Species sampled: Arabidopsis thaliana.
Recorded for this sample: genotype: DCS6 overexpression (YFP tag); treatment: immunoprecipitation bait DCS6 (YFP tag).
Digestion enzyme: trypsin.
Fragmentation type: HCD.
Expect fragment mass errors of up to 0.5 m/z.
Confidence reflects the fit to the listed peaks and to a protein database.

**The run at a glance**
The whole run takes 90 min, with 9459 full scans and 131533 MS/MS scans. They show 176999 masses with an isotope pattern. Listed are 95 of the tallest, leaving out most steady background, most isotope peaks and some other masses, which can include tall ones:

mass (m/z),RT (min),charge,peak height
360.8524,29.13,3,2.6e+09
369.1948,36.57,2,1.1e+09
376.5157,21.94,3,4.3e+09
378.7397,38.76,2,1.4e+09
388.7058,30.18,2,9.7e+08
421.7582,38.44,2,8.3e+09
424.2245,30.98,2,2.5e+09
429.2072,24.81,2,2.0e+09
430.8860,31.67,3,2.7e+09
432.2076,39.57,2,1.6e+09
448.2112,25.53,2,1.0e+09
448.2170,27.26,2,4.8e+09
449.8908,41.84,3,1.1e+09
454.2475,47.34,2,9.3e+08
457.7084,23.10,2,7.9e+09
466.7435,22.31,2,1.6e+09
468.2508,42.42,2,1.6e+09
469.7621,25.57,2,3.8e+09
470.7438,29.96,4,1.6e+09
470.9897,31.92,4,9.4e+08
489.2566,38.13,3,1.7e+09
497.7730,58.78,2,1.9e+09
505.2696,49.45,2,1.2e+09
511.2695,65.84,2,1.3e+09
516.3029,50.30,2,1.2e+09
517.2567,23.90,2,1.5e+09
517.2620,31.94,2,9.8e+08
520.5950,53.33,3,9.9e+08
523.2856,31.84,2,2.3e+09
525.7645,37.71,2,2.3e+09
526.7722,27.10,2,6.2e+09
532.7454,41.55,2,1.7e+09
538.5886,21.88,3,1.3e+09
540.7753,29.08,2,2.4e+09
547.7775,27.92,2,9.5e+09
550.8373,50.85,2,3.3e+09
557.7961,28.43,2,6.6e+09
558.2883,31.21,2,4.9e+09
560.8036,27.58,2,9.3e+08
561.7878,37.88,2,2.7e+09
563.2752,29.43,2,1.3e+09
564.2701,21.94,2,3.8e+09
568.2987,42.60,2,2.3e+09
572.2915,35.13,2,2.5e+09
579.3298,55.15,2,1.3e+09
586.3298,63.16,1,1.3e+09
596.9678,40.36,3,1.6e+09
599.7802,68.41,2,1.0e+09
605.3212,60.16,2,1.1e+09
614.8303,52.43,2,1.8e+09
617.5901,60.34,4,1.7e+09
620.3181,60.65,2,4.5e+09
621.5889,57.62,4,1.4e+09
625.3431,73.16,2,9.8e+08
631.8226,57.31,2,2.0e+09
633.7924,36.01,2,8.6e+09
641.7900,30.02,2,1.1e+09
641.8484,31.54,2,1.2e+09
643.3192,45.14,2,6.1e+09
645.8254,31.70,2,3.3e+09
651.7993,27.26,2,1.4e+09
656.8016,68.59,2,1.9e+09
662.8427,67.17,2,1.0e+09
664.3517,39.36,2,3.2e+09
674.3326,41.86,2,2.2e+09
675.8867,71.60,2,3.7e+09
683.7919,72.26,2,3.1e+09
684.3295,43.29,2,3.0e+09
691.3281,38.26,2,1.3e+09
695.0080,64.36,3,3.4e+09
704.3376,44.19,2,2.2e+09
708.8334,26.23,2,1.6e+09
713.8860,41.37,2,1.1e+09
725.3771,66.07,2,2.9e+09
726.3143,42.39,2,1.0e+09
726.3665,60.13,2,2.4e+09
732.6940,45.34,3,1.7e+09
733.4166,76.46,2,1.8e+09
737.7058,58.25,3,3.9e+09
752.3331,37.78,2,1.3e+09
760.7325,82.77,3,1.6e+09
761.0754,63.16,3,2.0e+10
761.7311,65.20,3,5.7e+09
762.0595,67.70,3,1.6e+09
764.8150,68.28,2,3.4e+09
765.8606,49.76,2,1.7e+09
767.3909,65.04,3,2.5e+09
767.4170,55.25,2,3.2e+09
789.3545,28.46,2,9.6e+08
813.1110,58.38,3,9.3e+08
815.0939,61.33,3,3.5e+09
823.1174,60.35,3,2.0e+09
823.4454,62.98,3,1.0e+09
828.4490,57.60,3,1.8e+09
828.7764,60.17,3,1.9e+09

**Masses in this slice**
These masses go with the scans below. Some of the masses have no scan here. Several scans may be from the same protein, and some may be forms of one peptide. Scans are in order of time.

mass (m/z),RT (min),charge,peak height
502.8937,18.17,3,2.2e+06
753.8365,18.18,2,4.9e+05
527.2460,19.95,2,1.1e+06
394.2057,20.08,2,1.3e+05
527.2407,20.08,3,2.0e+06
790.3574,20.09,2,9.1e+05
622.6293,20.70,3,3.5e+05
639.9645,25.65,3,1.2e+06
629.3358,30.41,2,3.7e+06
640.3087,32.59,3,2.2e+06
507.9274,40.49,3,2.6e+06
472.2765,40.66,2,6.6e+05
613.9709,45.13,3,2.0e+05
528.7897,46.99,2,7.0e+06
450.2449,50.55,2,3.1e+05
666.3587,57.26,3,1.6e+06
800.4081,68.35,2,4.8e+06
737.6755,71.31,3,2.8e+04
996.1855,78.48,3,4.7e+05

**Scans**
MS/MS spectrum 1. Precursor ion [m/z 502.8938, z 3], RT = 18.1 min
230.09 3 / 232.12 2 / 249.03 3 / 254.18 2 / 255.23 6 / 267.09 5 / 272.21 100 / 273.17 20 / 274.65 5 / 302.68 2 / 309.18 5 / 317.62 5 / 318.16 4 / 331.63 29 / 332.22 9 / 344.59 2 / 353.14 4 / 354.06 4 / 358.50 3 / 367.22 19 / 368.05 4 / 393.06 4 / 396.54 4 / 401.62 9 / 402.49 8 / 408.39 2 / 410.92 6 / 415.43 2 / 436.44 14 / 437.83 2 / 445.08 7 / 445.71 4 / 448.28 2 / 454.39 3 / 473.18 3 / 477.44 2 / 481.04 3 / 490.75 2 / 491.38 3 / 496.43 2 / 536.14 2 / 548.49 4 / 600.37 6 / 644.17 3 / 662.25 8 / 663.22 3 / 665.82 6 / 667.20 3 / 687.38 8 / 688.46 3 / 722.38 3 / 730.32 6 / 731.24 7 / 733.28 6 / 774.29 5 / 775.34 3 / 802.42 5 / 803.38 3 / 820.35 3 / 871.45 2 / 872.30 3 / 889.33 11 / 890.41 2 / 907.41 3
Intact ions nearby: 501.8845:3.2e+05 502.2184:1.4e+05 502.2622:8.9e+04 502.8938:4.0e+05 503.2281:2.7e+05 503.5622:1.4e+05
Proposed peptides:
- (+42.01)-SHSHGNASSVNDPR [0.99]
What each peak is: 272.21 is y2, 331.63 is b6++, 367.22 is b7++, 889.33 is b9-H2O, 401.62 is b8-H2O++, 687.38 is y6, 662.25 is b6, 600.37 is y5, 733.28 is b7, 774.29 is y7, 267.09 is b2, 820.35 is b8, 663.22 is b6 iso1, 473.18 is b4-H2O, 775.34 is y7 iso1, 907.41 is b9, 688.46 is y6 iso1, 890.41 is b9-H2O iso1, 254.18 is y2-H2O

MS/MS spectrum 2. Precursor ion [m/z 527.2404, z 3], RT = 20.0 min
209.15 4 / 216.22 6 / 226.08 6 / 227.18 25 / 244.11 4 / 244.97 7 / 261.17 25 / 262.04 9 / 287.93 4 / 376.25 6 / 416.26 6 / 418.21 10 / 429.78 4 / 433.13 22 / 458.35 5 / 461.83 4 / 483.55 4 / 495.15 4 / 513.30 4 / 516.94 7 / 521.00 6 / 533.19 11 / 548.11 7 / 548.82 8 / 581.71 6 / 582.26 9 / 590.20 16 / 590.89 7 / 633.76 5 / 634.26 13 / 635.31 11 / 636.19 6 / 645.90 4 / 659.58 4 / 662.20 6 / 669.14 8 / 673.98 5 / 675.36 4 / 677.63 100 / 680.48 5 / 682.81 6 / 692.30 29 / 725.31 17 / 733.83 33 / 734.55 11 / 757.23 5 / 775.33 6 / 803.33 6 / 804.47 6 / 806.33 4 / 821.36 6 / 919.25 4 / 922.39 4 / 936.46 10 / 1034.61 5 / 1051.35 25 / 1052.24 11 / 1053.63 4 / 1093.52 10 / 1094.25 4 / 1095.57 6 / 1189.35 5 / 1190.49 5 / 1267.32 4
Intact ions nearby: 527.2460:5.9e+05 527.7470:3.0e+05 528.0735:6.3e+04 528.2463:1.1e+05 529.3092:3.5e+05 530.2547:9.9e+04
Proposed peptides:
- ILSSKDDEGSDGDNK [0.99]
What each peak is: 677.63 is y13++, 733.83 is y14++, 692.30 is y7, 1051.35 is y10, 261.17 is y2, 227.18 is b2, 433.13 is y4, 590.20 is y11++, 635.31 is y6, 1052.24 is y10 iso1, 936.46 is y9, 516.94 is b10++, 376.25 is y3, 416.26 is y4-NH3, 821.36 is y8, 803.33 is y8-H2O, 633.76 is y12++, 209.15 is b2-H2O, 244.11 is y2-NH3

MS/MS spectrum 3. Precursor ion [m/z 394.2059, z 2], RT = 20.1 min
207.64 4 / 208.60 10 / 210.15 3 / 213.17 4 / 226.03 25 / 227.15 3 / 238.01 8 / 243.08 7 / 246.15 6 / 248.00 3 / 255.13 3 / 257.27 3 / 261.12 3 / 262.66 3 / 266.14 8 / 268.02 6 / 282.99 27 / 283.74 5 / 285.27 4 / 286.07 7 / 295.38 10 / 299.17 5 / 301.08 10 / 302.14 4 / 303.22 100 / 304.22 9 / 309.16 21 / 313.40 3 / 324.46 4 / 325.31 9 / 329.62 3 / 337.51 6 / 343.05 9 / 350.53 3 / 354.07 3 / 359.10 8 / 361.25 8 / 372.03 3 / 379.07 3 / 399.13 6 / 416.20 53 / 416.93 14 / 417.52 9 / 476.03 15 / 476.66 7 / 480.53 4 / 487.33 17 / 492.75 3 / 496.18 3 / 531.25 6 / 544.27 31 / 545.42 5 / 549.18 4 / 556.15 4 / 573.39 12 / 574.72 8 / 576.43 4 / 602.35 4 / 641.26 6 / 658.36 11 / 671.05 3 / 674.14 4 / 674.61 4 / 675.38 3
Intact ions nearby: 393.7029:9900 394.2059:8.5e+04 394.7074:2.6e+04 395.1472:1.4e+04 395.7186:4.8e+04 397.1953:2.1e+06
Proposed peptides:
- ENGALGAR [0.99]
What each peak is: 303.22 is y3, 416.20 is y4, 544.27 is y6, 282.99 is b3-H2O, 226.03 is b2-H2O, 487.33 is y5, 658.36 is y7, 208.60 is y4++, 301.08 is b3, 246.15 is y2, 545.42 is y6 iso1

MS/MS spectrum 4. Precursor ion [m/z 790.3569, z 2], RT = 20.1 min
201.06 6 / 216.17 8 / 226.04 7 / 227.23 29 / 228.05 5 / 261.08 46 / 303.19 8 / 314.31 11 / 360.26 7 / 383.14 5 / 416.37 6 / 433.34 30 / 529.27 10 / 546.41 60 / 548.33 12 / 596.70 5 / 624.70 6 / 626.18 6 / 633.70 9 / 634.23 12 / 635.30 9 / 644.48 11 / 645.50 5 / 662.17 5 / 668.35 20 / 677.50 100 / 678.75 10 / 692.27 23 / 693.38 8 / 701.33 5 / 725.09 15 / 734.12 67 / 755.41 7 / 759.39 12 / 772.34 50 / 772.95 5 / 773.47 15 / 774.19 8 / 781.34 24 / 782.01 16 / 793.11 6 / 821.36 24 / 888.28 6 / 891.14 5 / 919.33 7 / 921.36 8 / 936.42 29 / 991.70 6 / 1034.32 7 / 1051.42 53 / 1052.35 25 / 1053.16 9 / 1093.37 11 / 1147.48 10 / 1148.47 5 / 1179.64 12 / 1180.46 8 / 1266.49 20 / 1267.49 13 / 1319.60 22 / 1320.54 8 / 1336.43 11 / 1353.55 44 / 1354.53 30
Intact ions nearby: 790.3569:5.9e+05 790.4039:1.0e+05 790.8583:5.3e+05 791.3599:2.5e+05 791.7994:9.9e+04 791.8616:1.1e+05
The same neutral mass as scan 2, in a different charge state and at about the same time. The peaks in common include that scan's y6, y7, y8, y9, y10, y12++, y13++ and y14++.
Proposed peptides:
- ILSSKDDEGSDGDNK [0.99]
What each peak is: 677.50 is y13++, 734.12 is y14++, 1051.42 is y10, 261.08 is y2, 1353.55 is y13, 433.34 is y4, 1354.53 is y13 iso1, 227.23 is b2, 936.42 is y9, 1052.35 is y10 iso1, 781.34 is precursor-H2O++, 821.36 is y8, 692.27 is y7, 1319.60 is b13, 668.35 is y13-H2O++, 1266.49 is y12, 725.09 is y14-H2O++, 1267.49 is y12 iso1, 759.39 is b7, 1179.64 is y11, 548.33 is y5, 644.48 is b6, 314.31 is b3, 529.27 is b5, 1147.48 is b11, 635.30 is y6, 633.70 is y12++, 693.38 is y7 iso1, 1180.46 is y11 iso1, 1320.54 is b13 iso1, 1034.32 is y10-NH3, 919.33 is y9-NH3, 1148.47 is b11 iso1, 645.50 is b6 iso1, 383.14 is b4-H2O

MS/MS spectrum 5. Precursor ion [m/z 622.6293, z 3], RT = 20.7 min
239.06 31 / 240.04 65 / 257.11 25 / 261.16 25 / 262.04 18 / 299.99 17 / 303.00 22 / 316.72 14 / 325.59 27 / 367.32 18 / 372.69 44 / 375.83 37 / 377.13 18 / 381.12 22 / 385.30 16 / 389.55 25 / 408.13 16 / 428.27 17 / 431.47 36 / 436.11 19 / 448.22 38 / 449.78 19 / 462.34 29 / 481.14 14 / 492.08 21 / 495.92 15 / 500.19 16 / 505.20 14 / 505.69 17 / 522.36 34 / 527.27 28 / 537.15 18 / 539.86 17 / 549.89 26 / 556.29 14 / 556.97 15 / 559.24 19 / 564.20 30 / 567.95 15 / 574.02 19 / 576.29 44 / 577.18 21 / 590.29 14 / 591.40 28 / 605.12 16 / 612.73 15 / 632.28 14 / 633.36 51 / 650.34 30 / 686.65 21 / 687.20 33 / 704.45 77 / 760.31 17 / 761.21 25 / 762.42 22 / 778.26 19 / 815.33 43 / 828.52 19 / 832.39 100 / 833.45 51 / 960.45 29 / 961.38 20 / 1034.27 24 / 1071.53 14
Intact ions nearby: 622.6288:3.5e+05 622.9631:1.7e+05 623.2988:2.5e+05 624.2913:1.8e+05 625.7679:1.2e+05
Proposed peptides:
- QQHQQQQQQQQWSR [0.99]
What each peak is: 832.39 is y6, 704.45 is y5, 833.45 is y6 iso1, 576.29 is y4, 815.33 is y6-NH3, 448.22 is y3, 522.36 is b4, 650.34 is b5, 960.45 is y7, 257.11 is b2, 577.18 is y4 iso1, 961.38 is y7 iso1, 778.26 is b6, 559.24 is y4-NH3, 377.13 is b3-NH3, 760.31 is b6-H2O, 505.20 is b4-NH3, 632.28 is b5-H2O, 1071.53 is y8-NH3

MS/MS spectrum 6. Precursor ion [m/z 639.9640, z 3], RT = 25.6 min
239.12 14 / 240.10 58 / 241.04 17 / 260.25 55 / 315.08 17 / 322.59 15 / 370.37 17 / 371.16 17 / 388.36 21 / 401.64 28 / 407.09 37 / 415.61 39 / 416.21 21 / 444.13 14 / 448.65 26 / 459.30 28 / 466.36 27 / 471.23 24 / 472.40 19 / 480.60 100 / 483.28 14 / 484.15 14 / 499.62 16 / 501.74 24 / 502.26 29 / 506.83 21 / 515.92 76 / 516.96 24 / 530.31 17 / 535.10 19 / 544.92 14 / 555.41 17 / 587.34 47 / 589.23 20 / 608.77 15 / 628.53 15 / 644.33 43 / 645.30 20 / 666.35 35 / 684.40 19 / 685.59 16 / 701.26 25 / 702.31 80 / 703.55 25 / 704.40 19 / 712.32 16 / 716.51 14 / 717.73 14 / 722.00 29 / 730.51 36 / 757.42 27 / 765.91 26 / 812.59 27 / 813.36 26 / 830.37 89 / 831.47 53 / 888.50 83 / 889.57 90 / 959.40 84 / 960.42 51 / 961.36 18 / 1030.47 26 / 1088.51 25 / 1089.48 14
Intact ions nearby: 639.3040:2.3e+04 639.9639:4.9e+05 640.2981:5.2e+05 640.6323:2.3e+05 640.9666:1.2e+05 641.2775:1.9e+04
Proposed peptides:
- NGWFPVEEEMDPAQIR [0.90]
What each peak is: 480.60 is y8++ or b8++, 830.37 is y7 or b7, 959.40 is y8 or b8, 701.26 is b6, 1088.51 is y9 or b9, 471.23 is b8-H2O++ or y8-H2O++, 416.21 is y3, 716.51 is b12++, 544.92 is y9++ or b9++

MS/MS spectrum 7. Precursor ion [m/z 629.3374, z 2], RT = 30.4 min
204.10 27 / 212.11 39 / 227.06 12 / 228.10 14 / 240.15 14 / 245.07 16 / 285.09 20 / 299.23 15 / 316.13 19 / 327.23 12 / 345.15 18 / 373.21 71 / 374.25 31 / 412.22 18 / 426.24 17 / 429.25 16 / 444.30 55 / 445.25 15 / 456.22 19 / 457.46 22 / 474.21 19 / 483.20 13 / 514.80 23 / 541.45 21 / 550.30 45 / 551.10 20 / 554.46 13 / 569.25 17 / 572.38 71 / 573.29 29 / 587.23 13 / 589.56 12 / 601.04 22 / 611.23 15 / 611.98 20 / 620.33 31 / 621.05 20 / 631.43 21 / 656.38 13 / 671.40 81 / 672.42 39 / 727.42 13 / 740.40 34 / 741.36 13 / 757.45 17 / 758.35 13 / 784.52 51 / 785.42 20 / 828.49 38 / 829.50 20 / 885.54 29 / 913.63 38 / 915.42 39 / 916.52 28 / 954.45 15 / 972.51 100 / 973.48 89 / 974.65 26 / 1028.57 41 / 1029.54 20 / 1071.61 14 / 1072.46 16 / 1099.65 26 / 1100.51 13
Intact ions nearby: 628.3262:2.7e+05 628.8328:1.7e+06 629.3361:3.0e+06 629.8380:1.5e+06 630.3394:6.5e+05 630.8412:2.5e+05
Proposed peptides:
- GTADEIVKAPEK [0.99]
What each peak is: 671.40 is y6, 572.38 is y5, 373.21 is y3, 444.30 is y4, 784.52 is y7, 550.30 is y10++, 1028.57 is y9, 212.11 is b3-H2O, 672.42 is y6 iso1, 913.63 is y8, 620.33 is precursor-H2O++, 885.54 is b9, 573.29 is y5 iso1, 1099.65 is y10, 514.80 is y9++, 457.46 is y8++, 601.04 is y11++, 1029.54 is y9 iso1, 785.42 is y7 iso1, 474.21 is b5, 456.22 is b5-H2O, 345.15 is b4, 569.25 is b6-H2O, 426.24 is y4-H2O, 445.25 is y4 iso1, 1100.51 is y10 iso1, 587.23 is b6, 327.23 is b4-H2O or y6-H2O++

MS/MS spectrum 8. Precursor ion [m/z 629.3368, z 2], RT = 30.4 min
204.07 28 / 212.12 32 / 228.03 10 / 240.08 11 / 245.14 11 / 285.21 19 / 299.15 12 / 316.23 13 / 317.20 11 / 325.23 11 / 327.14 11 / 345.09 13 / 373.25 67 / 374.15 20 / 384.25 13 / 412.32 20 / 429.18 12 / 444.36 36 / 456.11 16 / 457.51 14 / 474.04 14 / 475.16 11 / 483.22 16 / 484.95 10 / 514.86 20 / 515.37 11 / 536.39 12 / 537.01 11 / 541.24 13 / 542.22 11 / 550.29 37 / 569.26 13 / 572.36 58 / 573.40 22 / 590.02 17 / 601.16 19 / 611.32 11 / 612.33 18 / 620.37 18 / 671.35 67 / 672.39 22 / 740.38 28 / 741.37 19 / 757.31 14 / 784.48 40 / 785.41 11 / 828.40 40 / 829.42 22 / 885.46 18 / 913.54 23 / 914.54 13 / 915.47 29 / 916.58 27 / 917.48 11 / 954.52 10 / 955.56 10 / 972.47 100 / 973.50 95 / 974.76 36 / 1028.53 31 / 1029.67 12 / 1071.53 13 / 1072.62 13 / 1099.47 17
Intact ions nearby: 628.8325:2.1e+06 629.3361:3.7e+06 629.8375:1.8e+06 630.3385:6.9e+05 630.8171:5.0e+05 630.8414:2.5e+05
Same precursor as scan 7 and at about the same time. Recurring here: that scan's y6, y7, y8, y8++, y9, y9++, y10 and y10++.
Proposed peptides:
- GTADEIVKAPEK [0.99]
What each peak is: 671.35 is y6, 373.25 is y3, 572.36 is y5, 784.48 is y7, 550.29 is y10++, 444.36 is y4, 212.12 is b3-H2O, 1028.53 is y9, 913.54 is y8, 672.39 is y6 iso1, 573.40 is y5 iso1, 514.86 is y9++, 374.15 is y3 iso1, 620.37 is precursor-H2O++, 885.46 is b9, 1099.47 is y10, 456.11 is b5-H2O, 474.04 is b5, 457.51 is y8++, 345.09 is b4, 914.54 is y8 iso1, 569.26 is b6-H2O, 1029.67 is y9 iso1, 327.14 is b4-H2O, 785.41 is y7 iso1, 954.52 is a10

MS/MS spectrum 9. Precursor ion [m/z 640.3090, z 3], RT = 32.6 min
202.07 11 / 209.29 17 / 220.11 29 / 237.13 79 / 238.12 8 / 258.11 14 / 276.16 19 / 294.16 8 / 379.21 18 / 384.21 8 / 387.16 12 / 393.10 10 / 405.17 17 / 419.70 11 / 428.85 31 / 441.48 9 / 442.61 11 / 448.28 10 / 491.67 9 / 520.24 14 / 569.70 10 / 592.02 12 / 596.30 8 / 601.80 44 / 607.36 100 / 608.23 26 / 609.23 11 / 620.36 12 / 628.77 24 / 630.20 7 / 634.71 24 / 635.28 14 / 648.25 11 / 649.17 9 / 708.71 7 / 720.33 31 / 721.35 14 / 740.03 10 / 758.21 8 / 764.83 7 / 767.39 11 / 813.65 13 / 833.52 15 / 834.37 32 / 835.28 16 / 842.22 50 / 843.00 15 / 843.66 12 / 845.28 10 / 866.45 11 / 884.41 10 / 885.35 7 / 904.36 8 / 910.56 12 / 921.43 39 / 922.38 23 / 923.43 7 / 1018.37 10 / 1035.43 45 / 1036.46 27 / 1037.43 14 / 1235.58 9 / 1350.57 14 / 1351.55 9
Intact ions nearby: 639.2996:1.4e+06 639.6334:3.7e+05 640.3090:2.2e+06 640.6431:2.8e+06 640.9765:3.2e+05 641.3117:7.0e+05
Proposed peptides:
- VHGFKDTVNSNLSDEEK [0.99]
What each peak is: 607.36 is y5 or y16+++, 237.13 is b2, 842.22 is y15++, 1035.43 is y9, 921.43 is y8, 834.37 is y7, 720.33 is y6, 1036.46 is y9 iso1, 922.38 is y8 iso1, 276.16 is y2, 405.17 is y3, 835.28 is y7 iso1, 520.24 is y4, 721.35 is y6 iso1, 258.11 is y2-H2O, 1350.57 is y12, 813.65 is y14++ or b15-H2O++, 387.16 is y3-H2O, 910.56 is y16++, 866.45 is b8-H2O, 767.39 is b7-H2O, 442.61 is b8++, 740.03 is y13++, 393.10 is b7++, 884.41 is b8, 1351.55 is y12 iso1, 1235.58 is y11, 294.16 is b3, 758.21 is b14++, 384.21 is b7-H2O++, 904.36 is y8-NH3, 885.35 is b8 iso1

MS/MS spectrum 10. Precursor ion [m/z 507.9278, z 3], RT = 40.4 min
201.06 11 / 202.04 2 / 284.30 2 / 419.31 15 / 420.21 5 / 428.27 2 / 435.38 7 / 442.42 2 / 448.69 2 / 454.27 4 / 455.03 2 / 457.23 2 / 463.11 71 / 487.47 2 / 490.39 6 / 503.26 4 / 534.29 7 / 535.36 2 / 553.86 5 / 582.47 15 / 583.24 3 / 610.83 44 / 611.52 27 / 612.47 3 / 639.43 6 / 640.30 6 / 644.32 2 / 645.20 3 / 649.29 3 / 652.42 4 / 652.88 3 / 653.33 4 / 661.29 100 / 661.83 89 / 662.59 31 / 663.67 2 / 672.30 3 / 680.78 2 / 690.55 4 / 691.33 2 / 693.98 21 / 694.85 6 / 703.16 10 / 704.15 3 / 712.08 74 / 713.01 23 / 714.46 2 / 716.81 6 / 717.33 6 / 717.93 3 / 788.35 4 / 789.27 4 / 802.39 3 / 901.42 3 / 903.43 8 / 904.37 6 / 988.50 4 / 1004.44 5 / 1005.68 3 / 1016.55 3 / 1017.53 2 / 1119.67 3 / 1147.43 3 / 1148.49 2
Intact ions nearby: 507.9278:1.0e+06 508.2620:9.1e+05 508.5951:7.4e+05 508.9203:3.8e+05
Proposed peptides:
- VTTGGTSLRDDIMR [0.99]
What each peak is: 661.29 is y12++, 712.08 is y13++, 610.83 is y11++, 419.31 is y3, 582.47 is y10++, 201.06 is b2, 703.16 is y13-H2O++ or y13-NH3++, 534.29 is y4, 717.33 is b8, 420.21 is y3 iso1, 553.86 is y9++, 503.26 is y8++, 988.50 is b10, 788.35 is y6-NH3, 649.29 is y5, 535.36 is y4 iso1

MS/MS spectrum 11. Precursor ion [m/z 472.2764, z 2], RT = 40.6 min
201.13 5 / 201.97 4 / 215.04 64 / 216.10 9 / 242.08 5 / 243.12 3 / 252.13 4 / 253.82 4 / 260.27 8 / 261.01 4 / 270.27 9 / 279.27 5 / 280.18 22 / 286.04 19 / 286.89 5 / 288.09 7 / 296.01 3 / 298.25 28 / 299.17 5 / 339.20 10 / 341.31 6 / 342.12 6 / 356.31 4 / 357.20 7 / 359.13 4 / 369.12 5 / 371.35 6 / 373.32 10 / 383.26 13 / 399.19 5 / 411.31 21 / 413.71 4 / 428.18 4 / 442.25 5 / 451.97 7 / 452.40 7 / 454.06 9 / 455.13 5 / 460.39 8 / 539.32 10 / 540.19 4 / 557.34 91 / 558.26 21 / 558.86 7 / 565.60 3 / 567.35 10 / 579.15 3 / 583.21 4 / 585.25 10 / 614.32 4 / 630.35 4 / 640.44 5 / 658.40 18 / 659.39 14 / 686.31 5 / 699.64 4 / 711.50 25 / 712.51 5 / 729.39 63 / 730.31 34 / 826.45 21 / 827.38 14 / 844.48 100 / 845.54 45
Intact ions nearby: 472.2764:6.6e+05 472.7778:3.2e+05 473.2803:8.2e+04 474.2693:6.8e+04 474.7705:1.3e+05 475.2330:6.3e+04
Proposed peptides:
- VDATPSLIK [0.99]
What each peak is: 844.48 is y8, 557.34 is y5, 215.04 is b2, 729.39 is y7, 845.54 is y8 iso1, 730.31 is y7 iso1, 711.50 is y7-H2O, 826.45 is y8-H2O, 558.26 is y5 iso1, 286.04 is b3, 658.40 is y6, 827.38 is y8-H2O iso1, 373.32 is y3, 539.32 is y5-H2O, 270.27 is y5-H2O++, 260.27 is y2, 442.25 is y4-H2O, 640.44 is y6-H2O, 712.51 is y7-H2O iso1, 369.12 is b4-H2O, 359.13 is a4, 540.19 is y5-H2O iso1

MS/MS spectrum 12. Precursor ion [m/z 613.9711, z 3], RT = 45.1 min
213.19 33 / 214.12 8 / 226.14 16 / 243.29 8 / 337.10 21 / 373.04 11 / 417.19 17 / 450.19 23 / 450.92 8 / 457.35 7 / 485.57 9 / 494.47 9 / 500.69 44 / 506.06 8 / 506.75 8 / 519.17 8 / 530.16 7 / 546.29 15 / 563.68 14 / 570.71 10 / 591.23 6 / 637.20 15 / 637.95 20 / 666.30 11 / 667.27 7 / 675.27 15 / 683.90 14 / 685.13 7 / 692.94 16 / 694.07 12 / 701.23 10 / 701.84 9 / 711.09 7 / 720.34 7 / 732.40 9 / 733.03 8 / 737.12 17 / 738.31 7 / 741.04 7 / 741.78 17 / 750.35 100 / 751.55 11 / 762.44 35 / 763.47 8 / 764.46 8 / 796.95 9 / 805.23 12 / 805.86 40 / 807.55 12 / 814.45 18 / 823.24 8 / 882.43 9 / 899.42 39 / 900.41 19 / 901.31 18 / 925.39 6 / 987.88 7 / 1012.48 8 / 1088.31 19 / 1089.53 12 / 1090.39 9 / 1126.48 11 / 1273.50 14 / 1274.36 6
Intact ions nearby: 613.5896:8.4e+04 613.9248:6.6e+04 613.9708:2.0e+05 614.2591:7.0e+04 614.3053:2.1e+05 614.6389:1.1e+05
Proposed peptides:
- VIEPQFNLHSEEANGR [0.99]
What each peak is: 750.35 is y13++, 500.69 is y13+++, 805.86 is y14-H2O++ or y14-NH3++, 899.42 is y8, 762.44 is y7, 213.19 is b2, 450.19 is y8++, 900.41 is y8 iso1, 814.45 is y14++, 417.19 is y4, 675.27 is y6, 546.29 is y5, 637.20 is y11++, 563.68 is y10++, 1273.50 is y11, 1126.48 is y10, 701.23 is y12++, 882.43 is y8-NH3, 506.75 is y9++, 763.47 is y7 iso1, 1012.48 is y9, 741.04 is y13-H2O++, 1274.36 is y11 iso1

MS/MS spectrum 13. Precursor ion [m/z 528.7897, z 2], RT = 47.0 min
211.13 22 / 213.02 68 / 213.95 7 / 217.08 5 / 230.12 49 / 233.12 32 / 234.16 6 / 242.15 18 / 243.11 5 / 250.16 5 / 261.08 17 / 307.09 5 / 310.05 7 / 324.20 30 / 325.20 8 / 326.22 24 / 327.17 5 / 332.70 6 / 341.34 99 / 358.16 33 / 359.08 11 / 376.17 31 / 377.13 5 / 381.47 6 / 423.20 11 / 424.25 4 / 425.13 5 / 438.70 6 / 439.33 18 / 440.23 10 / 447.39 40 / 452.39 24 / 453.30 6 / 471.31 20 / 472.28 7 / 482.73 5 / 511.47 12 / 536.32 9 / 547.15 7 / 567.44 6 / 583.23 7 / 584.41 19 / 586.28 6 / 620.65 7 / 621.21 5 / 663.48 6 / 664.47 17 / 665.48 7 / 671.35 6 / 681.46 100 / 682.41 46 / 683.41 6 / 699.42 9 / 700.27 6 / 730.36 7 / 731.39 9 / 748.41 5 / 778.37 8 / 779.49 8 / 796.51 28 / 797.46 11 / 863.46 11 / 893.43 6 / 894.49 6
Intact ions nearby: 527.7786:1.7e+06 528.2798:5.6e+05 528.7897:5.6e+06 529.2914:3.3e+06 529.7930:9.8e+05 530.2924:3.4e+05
Proposed peptides: not identified

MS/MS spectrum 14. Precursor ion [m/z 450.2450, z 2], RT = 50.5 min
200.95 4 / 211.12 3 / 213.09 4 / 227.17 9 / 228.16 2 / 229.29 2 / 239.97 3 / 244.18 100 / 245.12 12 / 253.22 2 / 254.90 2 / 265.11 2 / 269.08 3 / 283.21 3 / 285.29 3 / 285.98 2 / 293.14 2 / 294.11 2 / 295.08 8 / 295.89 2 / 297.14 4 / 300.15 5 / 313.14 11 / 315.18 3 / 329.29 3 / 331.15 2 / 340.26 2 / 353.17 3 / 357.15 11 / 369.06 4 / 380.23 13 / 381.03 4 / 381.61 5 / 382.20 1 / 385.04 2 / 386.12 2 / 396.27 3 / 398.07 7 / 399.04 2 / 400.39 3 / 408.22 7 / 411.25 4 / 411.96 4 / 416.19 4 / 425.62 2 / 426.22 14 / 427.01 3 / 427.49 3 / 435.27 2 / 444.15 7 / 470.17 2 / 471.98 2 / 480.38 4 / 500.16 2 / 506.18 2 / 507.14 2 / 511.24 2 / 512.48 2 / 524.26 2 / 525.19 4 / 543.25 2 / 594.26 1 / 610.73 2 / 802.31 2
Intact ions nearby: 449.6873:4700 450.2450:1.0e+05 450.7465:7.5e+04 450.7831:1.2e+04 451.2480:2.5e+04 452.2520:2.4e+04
Proposed peptides:
- ENALDLPK [0.98]
What each peak is: 244.18 is y2 or b2, 357.15 is y3, 227.17 is b2-NH3 or y2-NH3, 411.25 is b4-NH3, 297.14 is b3-H2O, 525.19 is b5-H2O, 315.18 is b3

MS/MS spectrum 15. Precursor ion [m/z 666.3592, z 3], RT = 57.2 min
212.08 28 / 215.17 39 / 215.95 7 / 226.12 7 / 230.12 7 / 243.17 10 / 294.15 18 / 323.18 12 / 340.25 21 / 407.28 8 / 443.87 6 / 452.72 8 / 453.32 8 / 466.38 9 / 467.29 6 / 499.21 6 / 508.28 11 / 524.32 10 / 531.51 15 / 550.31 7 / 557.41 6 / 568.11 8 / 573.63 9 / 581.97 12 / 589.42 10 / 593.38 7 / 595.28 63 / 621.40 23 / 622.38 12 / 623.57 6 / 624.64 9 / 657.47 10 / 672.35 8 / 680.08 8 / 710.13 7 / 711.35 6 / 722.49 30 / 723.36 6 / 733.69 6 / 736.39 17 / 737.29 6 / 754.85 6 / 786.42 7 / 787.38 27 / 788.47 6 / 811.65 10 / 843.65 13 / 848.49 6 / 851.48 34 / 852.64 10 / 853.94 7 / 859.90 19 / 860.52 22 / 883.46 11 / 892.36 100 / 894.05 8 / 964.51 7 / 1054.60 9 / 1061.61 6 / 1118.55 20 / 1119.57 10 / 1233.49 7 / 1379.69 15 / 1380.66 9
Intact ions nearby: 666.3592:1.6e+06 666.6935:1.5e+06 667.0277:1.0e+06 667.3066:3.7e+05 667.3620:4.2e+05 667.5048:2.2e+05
Proposed peptides:
- ITPNKPIDGPLDDLTIM(+15.99)K [0.99]
What each peak is: 892.36 is y16++, 595.28 is y16+++, 215.17 is b2, 851.48 is y7, 722.49 is y13++, 787.38 is b15-NH3++ or b15-H2O++, 621.40 is y5, 1118.55 is y10, 294.15 is y2, 736.39 is y6, 531.51 is y9++, 843.65 is y15++ or b16-H2O++, 622.38 is y5 iso1, 508.28 is y4, 883.46 is y16-NH3++ or y16-H2O++, 1119.57 is y10 iso1, 573.63 is b11++, 680.08 is b13-H2O++, 407.28 is y3, 964.51 is y8, 1233.49 is y11, 786.42 is y14++, 737.29 is y6 iso1, 1061.61 is y9

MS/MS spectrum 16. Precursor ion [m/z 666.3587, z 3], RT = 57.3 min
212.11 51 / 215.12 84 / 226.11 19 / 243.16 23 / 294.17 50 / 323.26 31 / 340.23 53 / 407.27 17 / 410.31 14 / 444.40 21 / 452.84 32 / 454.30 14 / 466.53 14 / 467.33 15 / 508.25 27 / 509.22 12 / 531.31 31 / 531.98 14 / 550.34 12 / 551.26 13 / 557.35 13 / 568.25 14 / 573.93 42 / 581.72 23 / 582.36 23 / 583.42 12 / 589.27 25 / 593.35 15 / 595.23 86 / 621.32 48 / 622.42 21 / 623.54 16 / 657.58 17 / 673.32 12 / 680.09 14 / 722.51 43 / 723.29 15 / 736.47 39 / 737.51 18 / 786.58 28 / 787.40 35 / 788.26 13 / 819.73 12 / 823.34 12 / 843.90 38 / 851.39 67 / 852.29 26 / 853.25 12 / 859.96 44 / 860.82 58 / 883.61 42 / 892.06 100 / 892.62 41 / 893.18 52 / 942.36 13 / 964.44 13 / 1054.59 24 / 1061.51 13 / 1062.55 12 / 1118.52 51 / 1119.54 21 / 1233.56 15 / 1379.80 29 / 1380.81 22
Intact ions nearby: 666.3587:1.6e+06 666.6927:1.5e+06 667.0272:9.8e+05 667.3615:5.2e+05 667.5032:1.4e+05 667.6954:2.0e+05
Same precursor as scan 15 and at about the same time. The peaks in common include that scan's y9, y9++, y10, y11, y13++, y14++, y16++ and y16+++.
Proposed peptides:
- ITPNKPIDGPLDDLTIM(+15.99)K [0.99]
What each peak is: 892.06 is y16++, 595.23 is y16+++, 215.12 is b2, 851.39 is y7, 1118.52 is y10, 294.17 is y2, 621.32 is y5, 722.51 is y13++, 573.93 is b11++, 736.47 is y6 or b14-H2O++, 843.90 is y15++, 531.31 is y9++, 786.58 is y14++, 508.25 is y4, 852.29 is y7 iso1, 1119.54 is y10 iso1, 622.42 is y5 iso1, 407.27 is y3, 1233.56 is y11, 964.44 is y8, 942.36 is y17++, 1061.51 is y9, 509.22 is y4 iso1

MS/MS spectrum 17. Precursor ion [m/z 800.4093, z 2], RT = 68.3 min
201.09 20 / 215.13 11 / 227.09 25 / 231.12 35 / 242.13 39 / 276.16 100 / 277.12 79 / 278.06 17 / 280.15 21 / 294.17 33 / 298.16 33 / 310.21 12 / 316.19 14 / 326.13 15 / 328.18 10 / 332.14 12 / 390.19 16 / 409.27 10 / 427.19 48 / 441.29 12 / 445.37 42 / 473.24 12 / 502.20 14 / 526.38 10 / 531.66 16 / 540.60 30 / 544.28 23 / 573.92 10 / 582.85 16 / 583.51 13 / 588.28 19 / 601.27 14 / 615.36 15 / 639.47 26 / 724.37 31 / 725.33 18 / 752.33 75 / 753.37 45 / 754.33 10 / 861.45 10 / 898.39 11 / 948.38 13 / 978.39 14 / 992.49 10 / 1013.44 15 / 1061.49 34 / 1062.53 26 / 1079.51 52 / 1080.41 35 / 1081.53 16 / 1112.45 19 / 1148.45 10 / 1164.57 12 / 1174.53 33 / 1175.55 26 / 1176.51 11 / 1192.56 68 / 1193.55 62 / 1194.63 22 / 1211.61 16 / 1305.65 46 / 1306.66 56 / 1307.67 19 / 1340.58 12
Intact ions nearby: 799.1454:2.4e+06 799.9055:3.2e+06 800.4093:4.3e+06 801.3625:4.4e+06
Proposed peptides: unidentified

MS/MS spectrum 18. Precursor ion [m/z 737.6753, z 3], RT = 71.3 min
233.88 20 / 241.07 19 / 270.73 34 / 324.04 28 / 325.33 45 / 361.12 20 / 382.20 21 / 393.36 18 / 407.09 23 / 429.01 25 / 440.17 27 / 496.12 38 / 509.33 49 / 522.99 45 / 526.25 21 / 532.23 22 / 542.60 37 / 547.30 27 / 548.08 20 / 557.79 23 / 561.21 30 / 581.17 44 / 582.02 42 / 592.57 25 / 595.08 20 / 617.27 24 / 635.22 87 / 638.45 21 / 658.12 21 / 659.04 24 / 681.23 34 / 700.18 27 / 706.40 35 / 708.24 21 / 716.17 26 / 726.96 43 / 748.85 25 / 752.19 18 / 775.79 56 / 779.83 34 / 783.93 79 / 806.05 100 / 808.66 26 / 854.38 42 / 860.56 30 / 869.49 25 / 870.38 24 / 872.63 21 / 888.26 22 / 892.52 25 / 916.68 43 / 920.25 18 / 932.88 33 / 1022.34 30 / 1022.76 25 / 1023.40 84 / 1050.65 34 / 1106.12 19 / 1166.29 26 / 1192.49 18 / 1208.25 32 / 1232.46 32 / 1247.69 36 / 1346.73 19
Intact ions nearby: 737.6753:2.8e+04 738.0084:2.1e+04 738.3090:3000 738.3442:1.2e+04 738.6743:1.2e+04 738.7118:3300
Proposed peptides: no confident match

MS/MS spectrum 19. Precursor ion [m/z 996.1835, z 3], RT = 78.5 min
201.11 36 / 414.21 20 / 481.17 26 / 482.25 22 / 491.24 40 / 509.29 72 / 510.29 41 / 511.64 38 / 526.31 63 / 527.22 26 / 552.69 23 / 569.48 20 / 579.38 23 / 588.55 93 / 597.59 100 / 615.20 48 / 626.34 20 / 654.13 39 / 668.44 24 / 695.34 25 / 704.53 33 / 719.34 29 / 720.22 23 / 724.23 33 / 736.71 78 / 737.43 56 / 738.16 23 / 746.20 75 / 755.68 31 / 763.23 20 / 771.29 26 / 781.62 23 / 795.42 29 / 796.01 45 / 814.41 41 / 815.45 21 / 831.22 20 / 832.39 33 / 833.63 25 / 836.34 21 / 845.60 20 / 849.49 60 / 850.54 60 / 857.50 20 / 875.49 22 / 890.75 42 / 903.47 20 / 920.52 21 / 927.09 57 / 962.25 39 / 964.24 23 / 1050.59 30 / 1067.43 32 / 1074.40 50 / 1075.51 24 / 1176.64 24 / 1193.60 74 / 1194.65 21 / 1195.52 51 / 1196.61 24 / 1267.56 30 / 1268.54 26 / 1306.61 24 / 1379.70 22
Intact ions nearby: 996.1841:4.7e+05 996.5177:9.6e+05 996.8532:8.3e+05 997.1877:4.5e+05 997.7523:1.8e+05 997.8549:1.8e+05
Proposed peptides:
- VGGPTNPLLADSALTTVIAKPNGSSGDFLSS [0.90]
What each peak is: 1193.60 is b13, 509.29 is b6-NH3, 526.31 is b6, 849.49 is b9, 1195.52 is y12, 704.53 is b15++, 1067.43 is y11, 1267.56 is b27++, 795.42 is b17-H2O++, 719.34 is b8-NH3, 527.22 is b6 iso1, 695.34 is b15-H2O++ or y7-NH3, 1196.61 is y12 iso1, 1306.61 is b14, 1176.64 is b13-NH3, 781.62 is y16-H2O++, 1379.70 is y14, 1194.65 is b13 iso1, 920.52 is b10, 903.47 is b10-NH3

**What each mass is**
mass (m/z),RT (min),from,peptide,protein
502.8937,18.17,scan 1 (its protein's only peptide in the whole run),(+42.01)-SHSHGNASSVNDPR,At5g07960 (rests on one peptide)
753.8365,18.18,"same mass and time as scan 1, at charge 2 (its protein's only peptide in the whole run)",(+42.01)-SHSHGNASSVNDPR,At5g07960 (rests on one peptide)
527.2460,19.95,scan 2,ILSSKDDEGSDGDNK,hypothetical protein (A0A7G2EE86)
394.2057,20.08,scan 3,ENGALGAR,GAL1
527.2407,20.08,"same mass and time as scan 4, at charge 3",ILSSKDDEGSDGDNK,hypothetical protein (A0A7G2EE86)
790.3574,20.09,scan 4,ILSSKDDEGSDGDNK,hypothetical protein (A0A7G2EE86)
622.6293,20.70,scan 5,QQHQQQQQQQQWSR,RH12
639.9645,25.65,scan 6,NGWFPVEEEMDPAQIR,CPL1
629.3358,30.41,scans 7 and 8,GTADEIVKAPEK,UBP6 (or a close relative)
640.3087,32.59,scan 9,VHGFKDTVNSNLSDEEK,GAL1
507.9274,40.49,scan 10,VTTGGTSLRDDIMR,RH12 (or a close relative)
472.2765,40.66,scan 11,VDATPSLIK,SAB
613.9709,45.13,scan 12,VIEPQFNLHSEEANGR,SAB
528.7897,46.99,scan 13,unlabelled,-
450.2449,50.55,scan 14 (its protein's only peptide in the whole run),ENALDLPK,LTPG3 (rests on one peptide)
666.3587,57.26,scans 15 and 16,ITPNKPIDGPLDDLTIM(+15.99)K,Uncharacterized protein At2g30880 (O80853)
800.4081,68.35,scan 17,unlabelled,-
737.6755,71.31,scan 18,unlabelled,-
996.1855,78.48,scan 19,VGGPTNPLLADSALTTVIAKPNGSSGDFLSS,TFIIB1

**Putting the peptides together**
- Scans 3 and 9: 2 peptides of Galactokinase (GAL1, Q9SEE5). These scans cover residues 375-391 and 426-433 of its 496 residues.
- Scans 5 and 10: 2 peptides of DEAD-box ATP-dependent RNA helicase 12 (RH12, Q9M2E0). These scans cover residues 55-68 and 225-238 of its 498 residues. 1 of the peptides could also come from a close relative.
- Scans 11 and 12: 2 peptides of Protein SABRE (SAB, Q6IMT1). These scans cover residues 1506-1514 and 1796-1811 of its 2603 residues.